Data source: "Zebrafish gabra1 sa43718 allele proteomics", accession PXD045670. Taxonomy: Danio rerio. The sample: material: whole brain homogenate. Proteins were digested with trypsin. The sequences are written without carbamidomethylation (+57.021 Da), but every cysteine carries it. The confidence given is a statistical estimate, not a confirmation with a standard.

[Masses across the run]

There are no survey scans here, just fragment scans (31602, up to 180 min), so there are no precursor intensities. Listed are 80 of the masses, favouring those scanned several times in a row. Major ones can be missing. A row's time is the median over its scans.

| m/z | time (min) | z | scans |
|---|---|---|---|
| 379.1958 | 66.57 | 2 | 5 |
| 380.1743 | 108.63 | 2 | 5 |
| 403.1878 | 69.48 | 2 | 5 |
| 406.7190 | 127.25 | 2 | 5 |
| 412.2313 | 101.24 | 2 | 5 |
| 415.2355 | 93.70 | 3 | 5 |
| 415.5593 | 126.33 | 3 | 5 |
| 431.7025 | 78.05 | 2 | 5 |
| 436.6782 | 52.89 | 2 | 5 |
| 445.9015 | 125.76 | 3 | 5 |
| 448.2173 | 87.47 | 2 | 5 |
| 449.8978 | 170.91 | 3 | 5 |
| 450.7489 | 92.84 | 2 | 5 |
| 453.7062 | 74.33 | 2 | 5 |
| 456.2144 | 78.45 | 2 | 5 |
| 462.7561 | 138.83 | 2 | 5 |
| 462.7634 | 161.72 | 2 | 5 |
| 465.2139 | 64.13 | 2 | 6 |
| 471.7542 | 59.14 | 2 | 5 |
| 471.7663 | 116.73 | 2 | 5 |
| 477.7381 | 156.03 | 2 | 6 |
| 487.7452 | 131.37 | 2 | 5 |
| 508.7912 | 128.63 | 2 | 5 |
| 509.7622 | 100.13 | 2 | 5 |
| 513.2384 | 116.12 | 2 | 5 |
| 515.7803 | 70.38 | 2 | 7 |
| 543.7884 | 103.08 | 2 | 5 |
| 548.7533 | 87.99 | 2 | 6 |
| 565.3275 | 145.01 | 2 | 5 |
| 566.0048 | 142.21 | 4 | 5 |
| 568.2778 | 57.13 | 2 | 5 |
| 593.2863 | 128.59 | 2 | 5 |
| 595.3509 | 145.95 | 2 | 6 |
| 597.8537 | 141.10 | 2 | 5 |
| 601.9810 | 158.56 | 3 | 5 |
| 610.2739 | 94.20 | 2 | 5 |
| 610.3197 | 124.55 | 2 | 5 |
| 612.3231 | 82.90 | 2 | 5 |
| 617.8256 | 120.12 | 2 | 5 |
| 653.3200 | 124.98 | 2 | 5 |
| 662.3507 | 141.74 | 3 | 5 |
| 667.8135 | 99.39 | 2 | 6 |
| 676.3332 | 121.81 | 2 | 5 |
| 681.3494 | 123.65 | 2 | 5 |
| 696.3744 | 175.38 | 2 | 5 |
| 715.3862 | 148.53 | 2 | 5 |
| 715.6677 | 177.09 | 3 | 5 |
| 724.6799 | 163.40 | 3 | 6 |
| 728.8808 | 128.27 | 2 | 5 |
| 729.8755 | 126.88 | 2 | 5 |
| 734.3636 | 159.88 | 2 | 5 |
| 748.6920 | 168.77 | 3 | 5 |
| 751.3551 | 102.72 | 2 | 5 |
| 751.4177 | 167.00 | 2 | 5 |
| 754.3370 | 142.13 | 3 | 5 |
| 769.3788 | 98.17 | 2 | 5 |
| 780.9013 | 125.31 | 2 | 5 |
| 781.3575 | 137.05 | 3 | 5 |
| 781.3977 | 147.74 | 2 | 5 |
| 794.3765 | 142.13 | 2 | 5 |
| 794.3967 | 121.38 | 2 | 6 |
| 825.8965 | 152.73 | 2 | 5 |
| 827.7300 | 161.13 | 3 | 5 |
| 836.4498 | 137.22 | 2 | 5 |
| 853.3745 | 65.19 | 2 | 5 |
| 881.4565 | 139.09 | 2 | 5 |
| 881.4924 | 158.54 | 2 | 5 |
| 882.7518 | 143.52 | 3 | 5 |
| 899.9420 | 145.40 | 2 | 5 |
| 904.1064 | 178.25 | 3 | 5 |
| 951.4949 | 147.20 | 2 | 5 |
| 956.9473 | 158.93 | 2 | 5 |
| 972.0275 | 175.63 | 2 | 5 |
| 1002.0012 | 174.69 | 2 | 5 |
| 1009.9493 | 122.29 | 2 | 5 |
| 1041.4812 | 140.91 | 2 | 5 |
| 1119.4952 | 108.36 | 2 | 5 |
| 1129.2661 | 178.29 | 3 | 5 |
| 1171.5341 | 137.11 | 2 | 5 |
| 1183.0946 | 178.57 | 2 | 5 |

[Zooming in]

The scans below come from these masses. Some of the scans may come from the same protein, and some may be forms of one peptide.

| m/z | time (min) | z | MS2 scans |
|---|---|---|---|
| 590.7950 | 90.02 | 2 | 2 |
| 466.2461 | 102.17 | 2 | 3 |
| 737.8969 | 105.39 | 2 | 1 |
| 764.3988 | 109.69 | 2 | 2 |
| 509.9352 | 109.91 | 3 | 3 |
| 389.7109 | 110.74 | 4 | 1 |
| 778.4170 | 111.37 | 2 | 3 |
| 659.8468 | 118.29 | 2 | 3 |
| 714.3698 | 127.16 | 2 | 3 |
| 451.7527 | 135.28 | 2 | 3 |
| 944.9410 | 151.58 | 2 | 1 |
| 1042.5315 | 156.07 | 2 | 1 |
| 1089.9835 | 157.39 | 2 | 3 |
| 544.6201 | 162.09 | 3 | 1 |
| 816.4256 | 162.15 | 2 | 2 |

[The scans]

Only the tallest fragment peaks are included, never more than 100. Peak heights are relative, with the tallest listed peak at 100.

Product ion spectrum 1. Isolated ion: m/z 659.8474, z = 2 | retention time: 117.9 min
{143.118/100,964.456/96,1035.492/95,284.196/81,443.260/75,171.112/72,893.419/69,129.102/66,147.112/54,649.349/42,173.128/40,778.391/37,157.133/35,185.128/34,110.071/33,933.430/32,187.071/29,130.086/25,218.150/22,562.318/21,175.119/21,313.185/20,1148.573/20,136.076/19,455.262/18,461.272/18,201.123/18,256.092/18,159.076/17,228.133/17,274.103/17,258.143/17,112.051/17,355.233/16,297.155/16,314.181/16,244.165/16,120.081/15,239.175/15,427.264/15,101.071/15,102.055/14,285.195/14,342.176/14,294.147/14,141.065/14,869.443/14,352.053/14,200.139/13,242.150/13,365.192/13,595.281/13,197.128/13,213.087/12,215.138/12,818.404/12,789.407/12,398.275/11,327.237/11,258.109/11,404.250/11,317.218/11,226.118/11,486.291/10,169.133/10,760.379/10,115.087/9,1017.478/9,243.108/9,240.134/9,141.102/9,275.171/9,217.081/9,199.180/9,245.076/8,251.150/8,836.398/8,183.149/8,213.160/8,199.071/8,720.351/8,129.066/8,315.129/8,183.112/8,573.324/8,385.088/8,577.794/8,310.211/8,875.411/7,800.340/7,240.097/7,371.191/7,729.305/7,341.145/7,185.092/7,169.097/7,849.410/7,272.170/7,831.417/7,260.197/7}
Hits:
* GILAADESTGSVAK 0.99
What each peak is: imm E 102.06, y1-H2O 129.10, y1-NH3 130.09, int(TG-H2O) 141.07, a2 143.12, y1 147.11, int(LA-CO) 157.13, int(TG) 159.08, b2 171.11, int(LA) 185.13, int(AD) 187.07, int(ES-H2O) 199.07, y2-H2O 200.14, y2-NH3 201.12, int(ES) 217.08, y2 218.15, int(SVA-H2O) 240.13, int(DE) 245.08, int(AAD) 258.11, int(SVA) 258.14, b3 284.20, y3 317.22, a4 327.24, b4 355.23, int(LAAD) 371.19, y4 404.25, y5-H2O 443.26, y5 461.27, y6 562.32, y7 649.35, y8-H2O 760.38, y8 778.39, y9-H2O 875.41, y9 893.42, y10 964.46, y11-H2O 1017.48, y11 1035.49, y12 1148.57

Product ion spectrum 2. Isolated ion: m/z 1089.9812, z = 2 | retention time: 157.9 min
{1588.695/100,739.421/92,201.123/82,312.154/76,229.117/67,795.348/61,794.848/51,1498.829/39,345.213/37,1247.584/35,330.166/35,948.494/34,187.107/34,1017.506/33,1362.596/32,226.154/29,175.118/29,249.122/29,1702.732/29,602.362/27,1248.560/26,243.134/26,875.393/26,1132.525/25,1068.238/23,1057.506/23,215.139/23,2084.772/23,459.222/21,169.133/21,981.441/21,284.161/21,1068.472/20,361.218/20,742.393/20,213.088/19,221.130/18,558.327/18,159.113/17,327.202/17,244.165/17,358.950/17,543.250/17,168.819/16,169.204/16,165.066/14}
Hits:
* DITFNPEDDDYDHQLSVR 0.99
What each peak is: int(SV-CO) 159.11, y1 175.12, int(SV) 187.11, a2 201.12, int(IT) 215.14, int(TF-CO) 221.13, b2 229.12, int(TF) 249.12, b3-H2O 312.15, b3 330.17, y3 361.22, b4-H2O 459.22, y5 602.36, y6 739.42, y13²⁺ 794.85, y13²⁺ isotope 795.35, y8 1017.51, y9 1132.53, y10 1247.58, y11 1362.60, y13 1588.70, y14 1702.73

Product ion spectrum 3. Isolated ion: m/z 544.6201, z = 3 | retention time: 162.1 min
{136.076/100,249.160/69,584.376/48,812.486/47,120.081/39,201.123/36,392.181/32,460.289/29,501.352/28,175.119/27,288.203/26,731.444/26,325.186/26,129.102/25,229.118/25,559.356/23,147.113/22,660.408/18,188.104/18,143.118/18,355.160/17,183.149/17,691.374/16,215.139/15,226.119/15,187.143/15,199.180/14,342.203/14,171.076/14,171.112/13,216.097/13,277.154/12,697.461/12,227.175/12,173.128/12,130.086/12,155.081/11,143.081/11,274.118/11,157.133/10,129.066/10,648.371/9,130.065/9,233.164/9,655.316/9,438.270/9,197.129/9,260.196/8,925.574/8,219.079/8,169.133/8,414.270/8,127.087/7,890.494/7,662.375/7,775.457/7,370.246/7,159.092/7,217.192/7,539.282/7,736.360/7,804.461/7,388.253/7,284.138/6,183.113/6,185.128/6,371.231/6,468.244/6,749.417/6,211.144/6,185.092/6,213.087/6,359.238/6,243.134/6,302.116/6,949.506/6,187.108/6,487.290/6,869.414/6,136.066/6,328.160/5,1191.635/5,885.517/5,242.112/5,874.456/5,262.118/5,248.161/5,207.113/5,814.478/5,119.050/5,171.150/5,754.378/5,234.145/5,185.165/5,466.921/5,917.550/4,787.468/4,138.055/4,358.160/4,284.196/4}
Hits:
* NTPQEIAM(+15.99)ATVTALR 0.99
What each peak is: y1 175.12, a2 188.10, b2 216.10, y2 288.20, y3 359.24, y4 460.29, y5 559.36, y6 660.41, y7 731.44, b7-H2O 736.36, b7 754.38, y8-CH4SO 814.48, y9-CH4SO 885.52, y9 949.51, y11 1191.64

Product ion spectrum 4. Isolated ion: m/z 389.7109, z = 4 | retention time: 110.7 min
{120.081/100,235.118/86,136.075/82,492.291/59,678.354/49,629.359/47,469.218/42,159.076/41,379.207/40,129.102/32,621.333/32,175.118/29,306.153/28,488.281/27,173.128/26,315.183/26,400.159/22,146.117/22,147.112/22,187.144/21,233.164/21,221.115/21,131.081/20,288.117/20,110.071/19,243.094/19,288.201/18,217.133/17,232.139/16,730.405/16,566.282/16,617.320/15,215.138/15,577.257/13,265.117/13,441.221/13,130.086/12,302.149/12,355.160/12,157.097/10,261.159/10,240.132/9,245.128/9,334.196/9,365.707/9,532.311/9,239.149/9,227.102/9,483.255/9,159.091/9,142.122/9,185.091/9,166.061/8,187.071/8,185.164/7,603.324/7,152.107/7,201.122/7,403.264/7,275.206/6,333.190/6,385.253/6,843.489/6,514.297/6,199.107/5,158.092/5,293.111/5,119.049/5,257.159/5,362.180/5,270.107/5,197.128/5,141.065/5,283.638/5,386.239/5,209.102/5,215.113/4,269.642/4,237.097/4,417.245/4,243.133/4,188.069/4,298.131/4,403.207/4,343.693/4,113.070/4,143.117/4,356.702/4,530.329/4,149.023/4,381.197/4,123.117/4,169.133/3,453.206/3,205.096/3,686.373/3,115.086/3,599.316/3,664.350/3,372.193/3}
Hits:
* PHAYPFLTPEQKK 0.99
What each peak is: imm H 110.07, imm F 120.08, y1-H2O 129.10, y1-NH3 130.09, imm Y 136.08, y1 147.11, b2 235.12, y2 275.21, b5²⁺ 283.64, b3 306.15, y5²⁺ 315.18, int(PEQ) 355.16, y6-H2O²⁺ 356.70, y6²⁺ 365.71, y3-H2O 385.25, y3-NH3 386.24, y3 403.26, a4 441.22, b4 469.22, int(PEQK) 483.26, y4-H2O 514.30, y4 532.31, y5 629.36, y6 730.41, y7 843.49
Probable second peptide in the scan: TGELFGR, charge 2, m/z 390.21; its peaks: b2 159.08, y1 175.12, y2 232.14, b3 288.12, y3 379.21, y4 492.29, y5 621.33, y6 678.35

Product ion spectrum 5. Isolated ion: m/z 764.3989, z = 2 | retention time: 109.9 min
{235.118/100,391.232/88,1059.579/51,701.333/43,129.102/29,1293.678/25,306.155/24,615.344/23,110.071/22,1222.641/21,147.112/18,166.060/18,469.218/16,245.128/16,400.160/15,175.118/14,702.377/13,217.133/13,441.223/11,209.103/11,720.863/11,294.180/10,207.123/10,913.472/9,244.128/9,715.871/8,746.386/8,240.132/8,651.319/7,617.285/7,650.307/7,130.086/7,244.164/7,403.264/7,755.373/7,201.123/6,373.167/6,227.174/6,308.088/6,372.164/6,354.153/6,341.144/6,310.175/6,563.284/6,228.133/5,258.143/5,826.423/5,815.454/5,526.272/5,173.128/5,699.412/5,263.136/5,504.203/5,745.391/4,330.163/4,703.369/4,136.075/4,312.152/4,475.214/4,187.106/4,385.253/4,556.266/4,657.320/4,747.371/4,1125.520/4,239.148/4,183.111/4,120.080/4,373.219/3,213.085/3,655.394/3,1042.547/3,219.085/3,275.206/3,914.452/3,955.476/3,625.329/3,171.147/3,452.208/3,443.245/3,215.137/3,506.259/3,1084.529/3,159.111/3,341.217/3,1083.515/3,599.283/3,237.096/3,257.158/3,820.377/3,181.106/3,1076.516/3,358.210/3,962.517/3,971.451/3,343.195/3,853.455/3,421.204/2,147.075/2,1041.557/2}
Hits:
* PHAYPFLSPDQKK 0.99
What each peak is: imm H 110.07, imm F 120.08, y1-H2O 129.10, y1-NH3 130.09, imm Y 136.08, y1 147.11, int(LS-CO) 173.13, int(HA-CO) 181.11, int(LS-H2O) 183.11, int(LS) 201.12, a2 207.12, int(HA) 209.10, int(PD) 213.09, int(PF-CO) 217.13, b2 235.12, int(PF) 245.13, int(QK) 257.16, y2 275.21, b3 306.16, int(PDQ) 341.14, int(PFL) 358.21, int(HAY) 372.16, y3-H2O 385.25, y3 403.26, a4 441.22, b4 469.22, y5 615.34, int(PFLSPD) 657.32, y6 702.38, y12²⁺ 715.87, y7 815.45, b7 826.42, y8 962.52, y9-H2O 1041.56, y9-NH3 1042.55, y9 1059.58, b10 1125.52, y10 1222.64, y11 1293.68

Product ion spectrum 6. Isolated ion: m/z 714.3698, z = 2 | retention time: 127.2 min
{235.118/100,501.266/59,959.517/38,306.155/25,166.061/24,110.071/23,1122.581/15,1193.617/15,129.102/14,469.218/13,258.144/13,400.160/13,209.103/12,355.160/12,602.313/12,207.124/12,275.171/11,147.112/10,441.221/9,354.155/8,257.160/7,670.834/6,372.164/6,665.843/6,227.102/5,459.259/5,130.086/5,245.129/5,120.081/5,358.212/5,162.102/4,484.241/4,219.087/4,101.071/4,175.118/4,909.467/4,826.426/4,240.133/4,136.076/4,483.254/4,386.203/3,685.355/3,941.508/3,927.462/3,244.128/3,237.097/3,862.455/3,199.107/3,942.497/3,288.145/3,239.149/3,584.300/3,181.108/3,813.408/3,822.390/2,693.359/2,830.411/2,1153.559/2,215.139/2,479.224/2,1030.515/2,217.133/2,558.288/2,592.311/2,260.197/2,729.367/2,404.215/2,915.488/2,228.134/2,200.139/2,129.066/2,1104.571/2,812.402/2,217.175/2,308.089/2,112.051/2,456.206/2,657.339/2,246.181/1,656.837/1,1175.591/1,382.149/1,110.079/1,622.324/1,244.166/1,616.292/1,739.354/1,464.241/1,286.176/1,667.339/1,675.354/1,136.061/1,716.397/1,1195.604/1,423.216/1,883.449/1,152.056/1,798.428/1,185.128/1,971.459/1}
Relative to scan 4, the neutral mass is about 128.09 Da lighter. Recurring here: that scan's b2, b3, b4 and y1. Moved by the same mass: that scan's y3 to 275.17 (y2 here), y4 to 404.22 (y3 here), y5 to 501.27 (y4 here), y6 to 602.31 (y5 here).
Hits:
* PHAYPFLTPEQK 0.99
What each peak is: imm Q 101.07, imm H 110.07, imm F 120.08, y1-H2O 129.10, y1-NH3 130.09, imm Y 136.08, y1 147.11, int(HA-CO) 181.11, int(TP) 199.11, a2 207.12, int(HA) 209.10, int(LT) 215.14, int(PF-CO) 217.13, int(PE) 227.10, b2 235.12, int(PF) 245.13, y2-H2O 257.16, y2-NH3 258.14, y2 275.17, b3-H2O 288.15, b3 306.16, int(PEQ) 355.16, int(PFL) 358.21, int(HAY) 372.16, y3-H2O 386.20, y3 404.22, a4 441.22, int(TPEQ) 456.21, int(PFLT) 459.26, b8²⁺ 464.24, b4 469.22, int(AYPF) 479.22, y4-H2O 483.25, y4-NH3 484.24, y4 501.27, y5-H2O 584.30, y5 602.31, y11-H2O²⁺ 656.84, y11-H2O²⁺ isotope 657.34, y11²⁺ 665.84, int(PFLTPE) 685.36, a7 798.43, b7 826.43, b8-H2O 909.47, b8 927.46, y8-H2O 941.51, y8-NH3 942.50, y8 959.52, y9-H2O 1104.57, y9 1122.58, b10 1153.56, y10 1193.62

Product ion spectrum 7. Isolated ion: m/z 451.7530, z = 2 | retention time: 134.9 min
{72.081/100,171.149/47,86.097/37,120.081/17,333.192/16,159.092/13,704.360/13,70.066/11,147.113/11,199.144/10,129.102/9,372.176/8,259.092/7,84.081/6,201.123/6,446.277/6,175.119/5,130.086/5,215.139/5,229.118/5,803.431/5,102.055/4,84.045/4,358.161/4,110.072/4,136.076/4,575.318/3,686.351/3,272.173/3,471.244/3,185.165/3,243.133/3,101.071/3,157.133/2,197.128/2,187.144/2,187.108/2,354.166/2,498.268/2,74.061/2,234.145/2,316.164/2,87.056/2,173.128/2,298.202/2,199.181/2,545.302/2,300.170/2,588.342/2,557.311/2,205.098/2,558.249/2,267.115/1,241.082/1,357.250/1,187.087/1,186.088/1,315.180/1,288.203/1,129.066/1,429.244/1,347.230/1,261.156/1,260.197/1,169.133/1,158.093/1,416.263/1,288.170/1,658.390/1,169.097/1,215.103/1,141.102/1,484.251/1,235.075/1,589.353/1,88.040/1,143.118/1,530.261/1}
Hits:
* VVEELWK 0.99
What each peak is: imm V 72.08, imm E-H2O 84.05, imm K-NH3 84.08, imm L/I 86.10, imm E 102.06, y1-H2O 129.10, y1-NH3 130.09, y1 147.11, imm W 159.09, a2 171.15, b2 199.14, int(VE-CO) 201.12, int(EL-CO) 215.14, int(VE) 229.12, int(EE-H2O) 241.08, int(EL) 243.13, int(EE) 259.09, int(LW-CO) 272.17, int(LW) 300.17, y2-H2O 315.18, y2-NH3 316.16, y2 333.19, int(EEL-H2O) 354.17, int(VEE) 358.16, int(EEL) 372.18, y3-NH3 429.24, y3 446.28, int(VEEL) 471.24, y4-H2O 557.31, y4 575.32, y5-H2O 686.35, y5 704.36, y6 803.43

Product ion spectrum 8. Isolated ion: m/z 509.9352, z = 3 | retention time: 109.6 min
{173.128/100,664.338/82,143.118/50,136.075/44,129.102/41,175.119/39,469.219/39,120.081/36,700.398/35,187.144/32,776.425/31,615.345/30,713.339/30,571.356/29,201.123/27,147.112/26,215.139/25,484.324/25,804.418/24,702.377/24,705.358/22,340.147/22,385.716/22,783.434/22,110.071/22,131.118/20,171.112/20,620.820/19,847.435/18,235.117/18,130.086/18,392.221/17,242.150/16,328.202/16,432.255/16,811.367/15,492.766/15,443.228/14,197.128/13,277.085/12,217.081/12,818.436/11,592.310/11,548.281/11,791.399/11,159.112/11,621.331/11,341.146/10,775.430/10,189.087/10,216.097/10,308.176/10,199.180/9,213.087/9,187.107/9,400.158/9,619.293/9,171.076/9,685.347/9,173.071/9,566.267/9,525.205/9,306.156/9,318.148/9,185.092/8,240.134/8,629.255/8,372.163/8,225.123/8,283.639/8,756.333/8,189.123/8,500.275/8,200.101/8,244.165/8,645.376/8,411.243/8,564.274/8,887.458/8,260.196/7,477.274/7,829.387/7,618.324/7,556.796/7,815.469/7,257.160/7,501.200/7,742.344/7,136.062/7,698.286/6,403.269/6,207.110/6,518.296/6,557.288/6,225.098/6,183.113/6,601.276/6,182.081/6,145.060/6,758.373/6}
Same neutral mass as scan 5, at another charge and at about the same time. The peaks in common include that scan's b2, b3, b4, y1, y3, y5, y6 and y7.
Hits:
* PHAYPFLSPDQKK 0.99
What each peak is: imm H 110.07, imm F 120.08, y1-H2O 129.10, y1-NH3 130.09, imm Y 136.08, y1 147.11, b2 235.12, b5²⁺ 283.64, b3 306.16, y5²⁺ 308.18, int(PDQ) 341.15, y3 403.27, b4 469.22, y4 518.30, b5 566.27, y5 615.35, y6-NH3 685.35, y6 702.38, b6 713.34, y7 815.47

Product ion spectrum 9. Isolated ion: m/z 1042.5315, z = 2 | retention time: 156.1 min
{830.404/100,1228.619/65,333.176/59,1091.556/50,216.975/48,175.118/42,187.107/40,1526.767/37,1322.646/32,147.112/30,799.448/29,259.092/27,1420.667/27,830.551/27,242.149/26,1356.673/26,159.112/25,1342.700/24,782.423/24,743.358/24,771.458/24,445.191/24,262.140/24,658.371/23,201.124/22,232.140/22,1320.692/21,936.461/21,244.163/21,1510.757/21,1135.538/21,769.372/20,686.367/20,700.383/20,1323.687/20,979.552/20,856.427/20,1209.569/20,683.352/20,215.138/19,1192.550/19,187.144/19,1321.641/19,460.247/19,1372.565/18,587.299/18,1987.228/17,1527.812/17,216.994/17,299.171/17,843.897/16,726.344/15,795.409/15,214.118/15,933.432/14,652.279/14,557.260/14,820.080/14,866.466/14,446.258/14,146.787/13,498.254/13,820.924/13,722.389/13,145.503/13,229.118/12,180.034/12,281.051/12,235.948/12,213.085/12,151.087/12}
Hits:
* SVEELNALHSELSTQIADK 0.99
What each peak is: y1 147.11, a2 159.11, b2 187.11, y2 262.14, int(LNA) 299.17, y3 333.18, b4 445.19, y4 446.26, b7 743.36, b8 856.43, y10 1091.56, b11-NH3 1192.55, b11 1209.57, y11 1228.62, b12 1322.65, y12-H2O 1323.69, b14 1510.76, y14 1526.77

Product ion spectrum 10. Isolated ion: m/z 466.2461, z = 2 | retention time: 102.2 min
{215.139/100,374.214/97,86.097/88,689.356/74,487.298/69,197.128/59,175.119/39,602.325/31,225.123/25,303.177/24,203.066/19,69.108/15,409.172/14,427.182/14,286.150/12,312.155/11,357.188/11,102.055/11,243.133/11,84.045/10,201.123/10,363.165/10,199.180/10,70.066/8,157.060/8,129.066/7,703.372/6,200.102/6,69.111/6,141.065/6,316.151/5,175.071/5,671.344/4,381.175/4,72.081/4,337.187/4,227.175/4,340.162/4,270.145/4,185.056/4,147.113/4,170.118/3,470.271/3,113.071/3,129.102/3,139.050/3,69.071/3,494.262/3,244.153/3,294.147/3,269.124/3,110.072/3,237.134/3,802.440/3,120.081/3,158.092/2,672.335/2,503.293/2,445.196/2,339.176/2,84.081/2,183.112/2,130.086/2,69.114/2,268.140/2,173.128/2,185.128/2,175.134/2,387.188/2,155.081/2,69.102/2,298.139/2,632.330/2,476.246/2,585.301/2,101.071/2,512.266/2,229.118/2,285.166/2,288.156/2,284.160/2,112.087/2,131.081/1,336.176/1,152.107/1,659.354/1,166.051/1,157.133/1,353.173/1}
Hits:
* ELSDIAQR 0.99
What each peak is: imm E-H2O 84.05, imm L/I 86.10, imm Q 101.07, a1 102.06, imm R-NH3 112.09, int(IA-CO) 157.13, y1-NH3 158.09, int(LS-CO) 173.13, int(SD-CO) 175.07, y1 175.12, int(LS-H2O) 183.11, int(SD-H2O) 185.06, int(IA) 185.13, int(AQ) 200.10, int(LS) 201.12, int(SD) 203.07, a2 215.14, b2-H2O 225.12, int(DI) 229.12, b2 243.13, y4²⁺ 244.15, y2-H2O 285.17, y2-NH3 286.15, int(LSD-H2O) 298.14, y2 303.18, b3-H2O 312.16, int(LSD) 316.15, y6-H2O²⁺ 336.18, y3-NH3 357.19, y3 374.21, int(SDIA) 387.19, b4-H2O 427.18, b4 445.20, y4-NH3 470.27, y4 487.30, y5-NH3 585.30, y5 602.33, y6-H2O 671.34, y6-NH3 672.34, y6 689.36, y7 802.44

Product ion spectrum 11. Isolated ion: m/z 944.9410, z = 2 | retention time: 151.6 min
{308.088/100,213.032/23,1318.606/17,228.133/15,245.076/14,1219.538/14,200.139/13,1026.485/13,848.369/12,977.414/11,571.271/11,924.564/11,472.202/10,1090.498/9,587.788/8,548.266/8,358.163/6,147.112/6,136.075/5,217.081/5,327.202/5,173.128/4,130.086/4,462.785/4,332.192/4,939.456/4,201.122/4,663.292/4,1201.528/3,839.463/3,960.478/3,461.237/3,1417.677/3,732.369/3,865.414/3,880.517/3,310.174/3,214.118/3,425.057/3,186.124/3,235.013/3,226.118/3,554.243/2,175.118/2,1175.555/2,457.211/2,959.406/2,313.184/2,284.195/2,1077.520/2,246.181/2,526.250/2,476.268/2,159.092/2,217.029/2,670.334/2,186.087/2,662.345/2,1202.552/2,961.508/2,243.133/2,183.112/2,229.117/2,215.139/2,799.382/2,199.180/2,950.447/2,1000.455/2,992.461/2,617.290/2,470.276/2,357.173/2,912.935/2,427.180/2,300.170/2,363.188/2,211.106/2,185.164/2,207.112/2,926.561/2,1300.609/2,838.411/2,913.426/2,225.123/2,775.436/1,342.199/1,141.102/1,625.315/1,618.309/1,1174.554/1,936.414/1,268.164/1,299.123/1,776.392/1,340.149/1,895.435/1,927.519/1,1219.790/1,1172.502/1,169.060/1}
Hits:
* DELNVVEIEGQDSEGQK 0.99
What each peak is: y1-NH3 130.09, y1 147.11, a2 217.08, b2 245.08, int(NVV) 313.18, int(LNV) 327.20, y3 332.19, b3-H2O 340.15, int(VEI) 342.20, int(ELN) 357.17, b3 358.16, y4 461.24, b4 472.20, y5 548.27, b5-NH3 554.24, b5 571.27, y6 663.29, b6 670.33, b7 799.38, y8 848.37, b8-NH3 895.44, y9-H2O 959.41, y9 977.41, y10 1090.50, y11-H2O 1201.53, y11 1219.54, y12-H2O 1300.61, y12 1318.61, y13 1417.68

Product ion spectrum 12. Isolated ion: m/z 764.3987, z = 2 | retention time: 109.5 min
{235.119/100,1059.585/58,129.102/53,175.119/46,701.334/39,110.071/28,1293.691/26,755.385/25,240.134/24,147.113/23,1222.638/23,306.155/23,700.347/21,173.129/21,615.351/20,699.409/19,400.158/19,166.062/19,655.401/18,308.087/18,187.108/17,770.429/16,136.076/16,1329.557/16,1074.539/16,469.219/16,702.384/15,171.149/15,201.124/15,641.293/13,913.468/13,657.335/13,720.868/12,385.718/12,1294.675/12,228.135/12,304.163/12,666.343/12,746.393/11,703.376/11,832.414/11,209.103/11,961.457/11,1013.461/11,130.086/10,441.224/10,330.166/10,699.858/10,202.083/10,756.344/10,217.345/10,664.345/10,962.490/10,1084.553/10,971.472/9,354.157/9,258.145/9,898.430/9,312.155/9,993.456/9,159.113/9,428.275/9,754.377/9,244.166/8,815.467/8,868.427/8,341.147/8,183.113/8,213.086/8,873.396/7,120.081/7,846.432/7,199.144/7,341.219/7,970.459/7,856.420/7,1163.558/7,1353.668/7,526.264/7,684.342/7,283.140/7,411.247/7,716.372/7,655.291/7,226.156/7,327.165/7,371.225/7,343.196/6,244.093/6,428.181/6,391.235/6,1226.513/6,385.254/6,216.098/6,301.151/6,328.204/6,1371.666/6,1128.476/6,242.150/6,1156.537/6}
The same precursor as scan 5 and at about the same time. Shared peaks include that scan's b4, y1, y5, y6, y7, y9, y10 and y11.
Hits:
* PHAYPFLSPDQKK 0.99
What each peak is: imm H 110.07, imm F 120.08, y1-H2O 129.10, y1-NH3 130.09, imm Y 136.08, y1 147.11, b2 235.12, b3 306.16, int(PDQ) 341.15, y3-H2O 385.25, int(SPDQ) 428.18, a4 441.22, b4 469.22, y5 615.35, y6 702.38, prec-H2O²⁺ 755.39, y7 815.47, b8 913.47, y9 1059.59, y10 1222.64, y11 1293.69

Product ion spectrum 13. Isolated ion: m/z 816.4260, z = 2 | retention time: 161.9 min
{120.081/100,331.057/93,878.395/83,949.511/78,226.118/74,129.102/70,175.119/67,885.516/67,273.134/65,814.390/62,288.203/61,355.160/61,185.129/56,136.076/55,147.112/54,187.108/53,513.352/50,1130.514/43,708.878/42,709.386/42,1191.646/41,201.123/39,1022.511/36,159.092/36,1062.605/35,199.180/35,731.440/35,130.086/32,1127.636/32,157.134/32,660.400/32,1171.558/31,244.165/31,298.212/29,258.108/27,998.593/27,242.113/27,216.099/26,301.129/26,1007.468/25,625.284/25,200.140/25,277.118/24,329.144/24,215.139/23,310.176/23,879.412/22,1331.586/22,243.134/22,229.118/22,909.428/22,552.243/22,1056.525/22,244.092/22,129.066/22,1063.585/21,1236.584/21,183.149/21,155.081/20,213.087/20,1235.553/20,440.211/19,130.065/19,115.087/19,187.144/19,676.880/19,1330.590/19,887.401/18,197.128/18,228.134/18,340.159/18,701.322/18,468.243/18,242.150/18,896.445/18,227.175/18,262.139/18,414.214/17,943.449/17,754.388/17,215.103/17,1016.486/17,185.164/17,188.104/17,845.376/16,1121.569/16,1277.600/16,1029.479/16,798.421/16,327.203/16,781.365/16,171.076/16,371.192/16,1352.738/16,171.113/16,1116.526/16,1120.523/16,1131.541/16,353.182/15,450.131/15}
Same neutral mass as scan 3, at another charge and at about the same time. Shared peaks include that scan's b2, y1, y2, y6, y7, y9 and y11.
Hits:
* NTPQEIAM(+15.99)ATVTALR 0.99
What each peak is: y1 175.12, a2 188.10, b2 216.10, y2 288.20, b5-H2O 552.24, y6 660.40, y13-CH4SO²⁺ 676.88, y13²⁺ 708.88, y7 731.44, y9-CH4SO 885.52, y9 949.51, y10-CH4SO 998.59, y10 1062.61, y11-CH4SO 1127.64, y11 1191.65

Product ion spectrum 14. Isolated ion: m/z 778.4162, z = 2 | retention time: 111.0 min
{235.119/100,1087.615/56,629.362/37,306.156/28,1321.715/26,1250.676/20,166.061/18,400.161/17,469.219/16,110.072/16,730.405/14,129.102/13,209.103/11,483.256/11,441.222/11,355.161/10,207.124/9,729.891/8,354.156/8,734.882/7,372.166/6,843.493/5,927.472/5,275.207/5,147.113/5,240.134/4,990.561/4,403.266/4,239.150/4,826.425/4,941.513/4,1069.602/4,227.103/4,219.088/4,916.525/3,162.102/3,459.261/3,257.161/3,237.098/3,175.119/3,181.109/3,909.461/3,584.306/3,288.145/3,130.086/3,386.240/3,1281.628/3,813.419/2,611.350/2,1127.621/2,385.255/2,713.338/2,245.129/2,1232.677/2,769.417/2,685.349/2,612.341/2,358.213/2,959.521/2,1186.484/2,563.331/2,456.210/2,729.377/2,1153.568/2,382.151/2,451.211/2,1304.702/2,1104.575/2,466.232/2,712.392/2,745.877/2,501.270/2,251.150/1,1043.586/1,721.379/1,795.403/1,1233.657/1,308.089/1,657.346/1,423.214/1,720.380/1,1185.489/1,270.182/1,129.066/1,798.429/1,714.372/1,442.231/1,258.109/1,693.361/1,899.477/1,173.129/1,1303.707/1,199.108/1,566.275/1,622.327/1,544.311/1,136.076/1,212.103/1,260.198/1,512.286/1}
The same neutral mass as scan 4, in a different charge state and at about the same time. Recurring here: that scan's b3, b4, y1, y2, y3, y5, y6 and y7.
Hits:
* PHAYPFLTPEQKK 0.99
What each peak is: imm H 110.07, y1-H2O 129.10, y1-NH3 130.09, imm Y 136.08, y1 147.11, int(HA-CO) 181.11, int(TP) 199.11, a2 207.12, int(HA) 209.10, int(PE) 227.10, b2 235.12, int(PF) 245.13, int(QK) 257.16, int(EQ) 258.11, y2 275.21, b3-H2O 288.15, b3 306.16, int(PEQ) 355.16, int(PFL) 358.21, int(HAY) 372.17, y3-H2O 385.26, y3-NH3 386.24, y3 403.27, a4 441.22, b4-H2O 451.21, int(TPEQ) 456.21, int(PFLT) 459.26, b4 469.22, int(PEQK) 483.26, y9²⁺ 544.31, b5 566.28, y5-H2O 611.35, y5-NH3 612.34, y5 629.36, a6 685.35, y6-H2O 712.39, b6 713.34, y12-NH3²⁺ 721.38, y12²⁺ 729.89, y6 730.41, prec-H2O²⁺ 769.42, a7 798.43, b7 826.43, y7 843.49, a8 899.48, b8-H2O 909.46, b8 927.47, y8 990.56, y9-H2O 1069.60, y9 1087.62, b10 1153.57, y10-H2O 1232.68, y10-NH3 1233.66, y10 1250.68, b11 1281.63, y11-H2O 1303.71, y11-H2O isotope 1304.70, y11 1321.72

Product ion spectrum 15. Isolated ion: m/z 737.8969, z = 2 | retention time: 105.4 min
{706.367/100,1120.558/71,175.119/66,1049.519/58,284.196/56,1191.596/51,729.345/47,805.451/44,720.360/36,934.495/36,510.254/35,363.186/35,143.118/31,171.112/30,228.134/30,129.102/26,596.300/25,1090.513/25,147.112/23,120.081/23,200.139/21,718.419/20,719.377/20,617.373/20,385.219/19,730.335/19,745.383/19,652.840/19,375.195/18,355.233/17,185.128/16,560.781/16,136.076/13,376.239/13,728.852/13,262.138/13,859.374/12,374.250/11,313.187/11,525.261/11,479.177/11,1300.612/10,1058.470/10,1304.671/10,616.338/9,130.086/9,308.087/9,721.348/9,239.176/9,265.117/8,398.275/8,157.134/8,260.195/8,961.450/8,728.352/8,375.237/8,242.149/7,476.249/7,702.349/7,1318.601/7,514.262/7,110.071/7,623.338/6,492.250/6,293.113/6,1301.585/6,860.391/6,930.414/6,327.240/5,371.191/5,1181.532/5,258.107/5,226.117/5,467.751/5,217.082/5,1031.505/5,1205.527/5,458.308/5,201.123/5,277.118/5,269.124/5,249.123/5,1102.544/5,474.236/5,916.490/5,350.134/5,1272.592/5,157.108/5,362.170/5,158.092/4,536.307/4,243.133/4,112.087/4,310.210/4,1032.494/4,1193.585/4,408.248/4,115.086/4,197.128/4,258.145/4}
Against scan 1, the neutral mass is about 156.10 Da heavier. Recurring here: scan 1's b2, b3 and b4. Shifted by that mass: that scan's y2 to 374.25 (y3 here), y5 to 617.37 (y6 here), y6 to 718.42 (y7 here), y7 to 805.45 (y8 here), y8 to 934.50 (y9 here).
Hits:
* GILAADESTGSVAKR 0.99
What each peak is: imm R-NH3 112.09, a2 143.12, y1-H2O 157.11, int(LA-CO) 157.13, y1-NH3 158.09, b2 171.11, y1 175.12, int(LA) 185.13, int(AK) 200.14, int(ES) 217.08, int(AAD) 258.11, int(SVA) 258.15, b3 284.20, a4 327.24, b4 355.23, int(LAAD) 371.19, y3 374.25, y9²⁺ 467.75, y10²⁺ 525.26, y11²⁺ 560.78, y12²⁺ 596.30, y6 617.37, y13²⁺ 652.84, y7 718.42, y8 805.45, y9-H2O 916.49, y9 934.50, y10-H2O 1031.51, y10-NH3 1032.49, y10 1049.52, y11-H2O 1102.54, y11 1120.56, y12 1191.60, y13 1304.67
Probable second peptide in the scan: RLDETDEAQLER, charge 2, m/z 737.86; its peaks: b3 385.22, b4 514.26, y5 616.34, b6 730.34, y6 745.38, b7 859.37, b8 930.41, y8 961.45, b9 1058.47, y10 1205.53, y11 1318.60

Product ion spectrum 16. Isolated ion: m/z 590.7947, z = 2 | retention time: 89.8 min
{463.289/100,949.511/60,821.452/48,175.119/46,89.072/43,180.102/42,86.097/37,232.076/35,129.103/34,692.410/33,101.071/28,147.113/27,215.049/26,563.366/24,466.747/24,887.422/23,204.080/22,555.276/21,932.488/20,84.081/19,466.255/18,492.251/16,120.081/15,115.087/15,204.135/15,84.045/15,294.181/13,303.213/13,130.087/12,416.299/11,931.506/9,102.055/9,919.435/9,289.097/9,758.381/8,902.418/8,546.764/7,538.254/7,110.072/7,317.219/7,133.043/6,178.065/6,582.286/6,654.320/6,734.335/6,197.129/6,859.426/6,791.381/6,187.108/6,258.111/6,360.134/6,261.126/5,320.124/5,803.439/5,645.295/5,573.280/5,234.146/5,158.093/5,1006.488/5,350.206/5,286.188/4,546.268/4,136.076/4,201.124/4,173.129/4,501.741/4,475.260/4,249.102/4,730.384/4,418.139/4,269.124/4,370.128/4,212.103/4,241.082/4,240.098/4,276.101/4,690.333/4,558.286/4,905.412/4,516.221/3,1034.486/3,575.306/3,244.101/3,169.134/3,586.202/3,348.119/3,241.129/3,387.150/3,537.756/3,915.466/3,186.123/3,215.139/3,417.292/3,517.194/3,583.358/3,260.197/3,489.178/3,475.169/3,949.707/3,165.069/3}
Hits:
* ACQEEFIKR 0.99
What each peak is: imm E-H2O 84.05, imm K-NH3 84.08, imm L/I 86.10, imm Q 101.07, imm E 102.06, imm F 120.08, imm C(cam) 133.04, y1-NH3 158.09, y1 175.12, a2 204.08, b2 232.08, int(QE-H2O) 240.10, int(QE) 258.11, y2-NH3 286.19, int(CQ) 289.10, y2 303.21, b3 360.13, int(QEE) 387.15, y3 416.30, int(CQE) 418.14, y7-H2O²⁺ 466.26, y7-NH3²⁺ 466.75, y7²⁺ 475.26, b4 489.18, y8-H2O²⁺ 546.27, y8-NH3²⁺ 546.76, y8²⁺ 555.28, y4 563.37, prec-NH3²⁺ 582.29, y5 692.41, y6-H2O 803.44, y6 821.45, y7-H2O 931.51, y7-NH3 932.49, y7 949.51

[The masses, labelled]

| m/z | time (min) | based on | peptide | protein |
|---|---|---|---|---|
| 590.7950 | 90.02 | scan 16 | ACQEEFIKR | aldoaa |
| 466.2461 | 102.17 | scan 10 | ELSDIAQR | aldoaa |
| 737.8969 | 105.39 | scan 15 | GILAADESTGSVAKR | aldoaa |
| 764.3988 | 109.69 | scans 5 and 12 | PHAYPFLSPDQKK | a variant or close relative of aldoaa |
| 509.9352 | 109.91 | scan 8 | PHAYPFLSPDQKK | a variant or close relative of aldoaa |
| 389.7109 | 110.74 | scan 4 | PHAYPFLTPEQKK | aldoaa |
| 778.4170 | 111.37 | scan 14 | PHAYPFLTPEQKK | aldoaa |
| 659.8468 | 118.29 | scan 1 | GILAADESTGSVAK | aldoaa |
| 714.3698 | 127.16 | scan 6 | PHAYPFLTPEQK | aldoaa |
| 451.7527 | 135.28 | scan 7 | VVEELWK | npm1a |
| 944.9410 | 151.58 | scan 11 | DELNVVEIEGQDSEGQK | npm1a |
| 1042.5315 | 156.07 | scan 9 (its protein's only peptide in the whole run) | SVEELNALHSELSTQIADK | appl2 (rests on one peptide) |
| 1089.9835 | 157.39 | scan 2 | DITFNPEDDDYDHQLSVR | npm1a |
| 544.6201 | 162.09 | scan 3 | NTPQEIAM(+15.99)ATVTALR | aldoaa |
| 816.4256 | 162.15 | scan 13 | NTPQEIAM(+15.99)ATVTALR | aldoaa |

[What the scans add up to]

- Scans 1, 3, 4, 5, 6, 8, 10, 12, 13, 14, 15 and 16: 8 peptides of Fructose-bisphosphate aldolase (aldoaa, Q803Q7) or of its close relatives.
- Scans 2, 7 and 11: 3 peptides of Nucleophosmin (npm1a, E7FCU0). These scans cover residues 22-39, 49-65 and 267-273 of its 279 residues.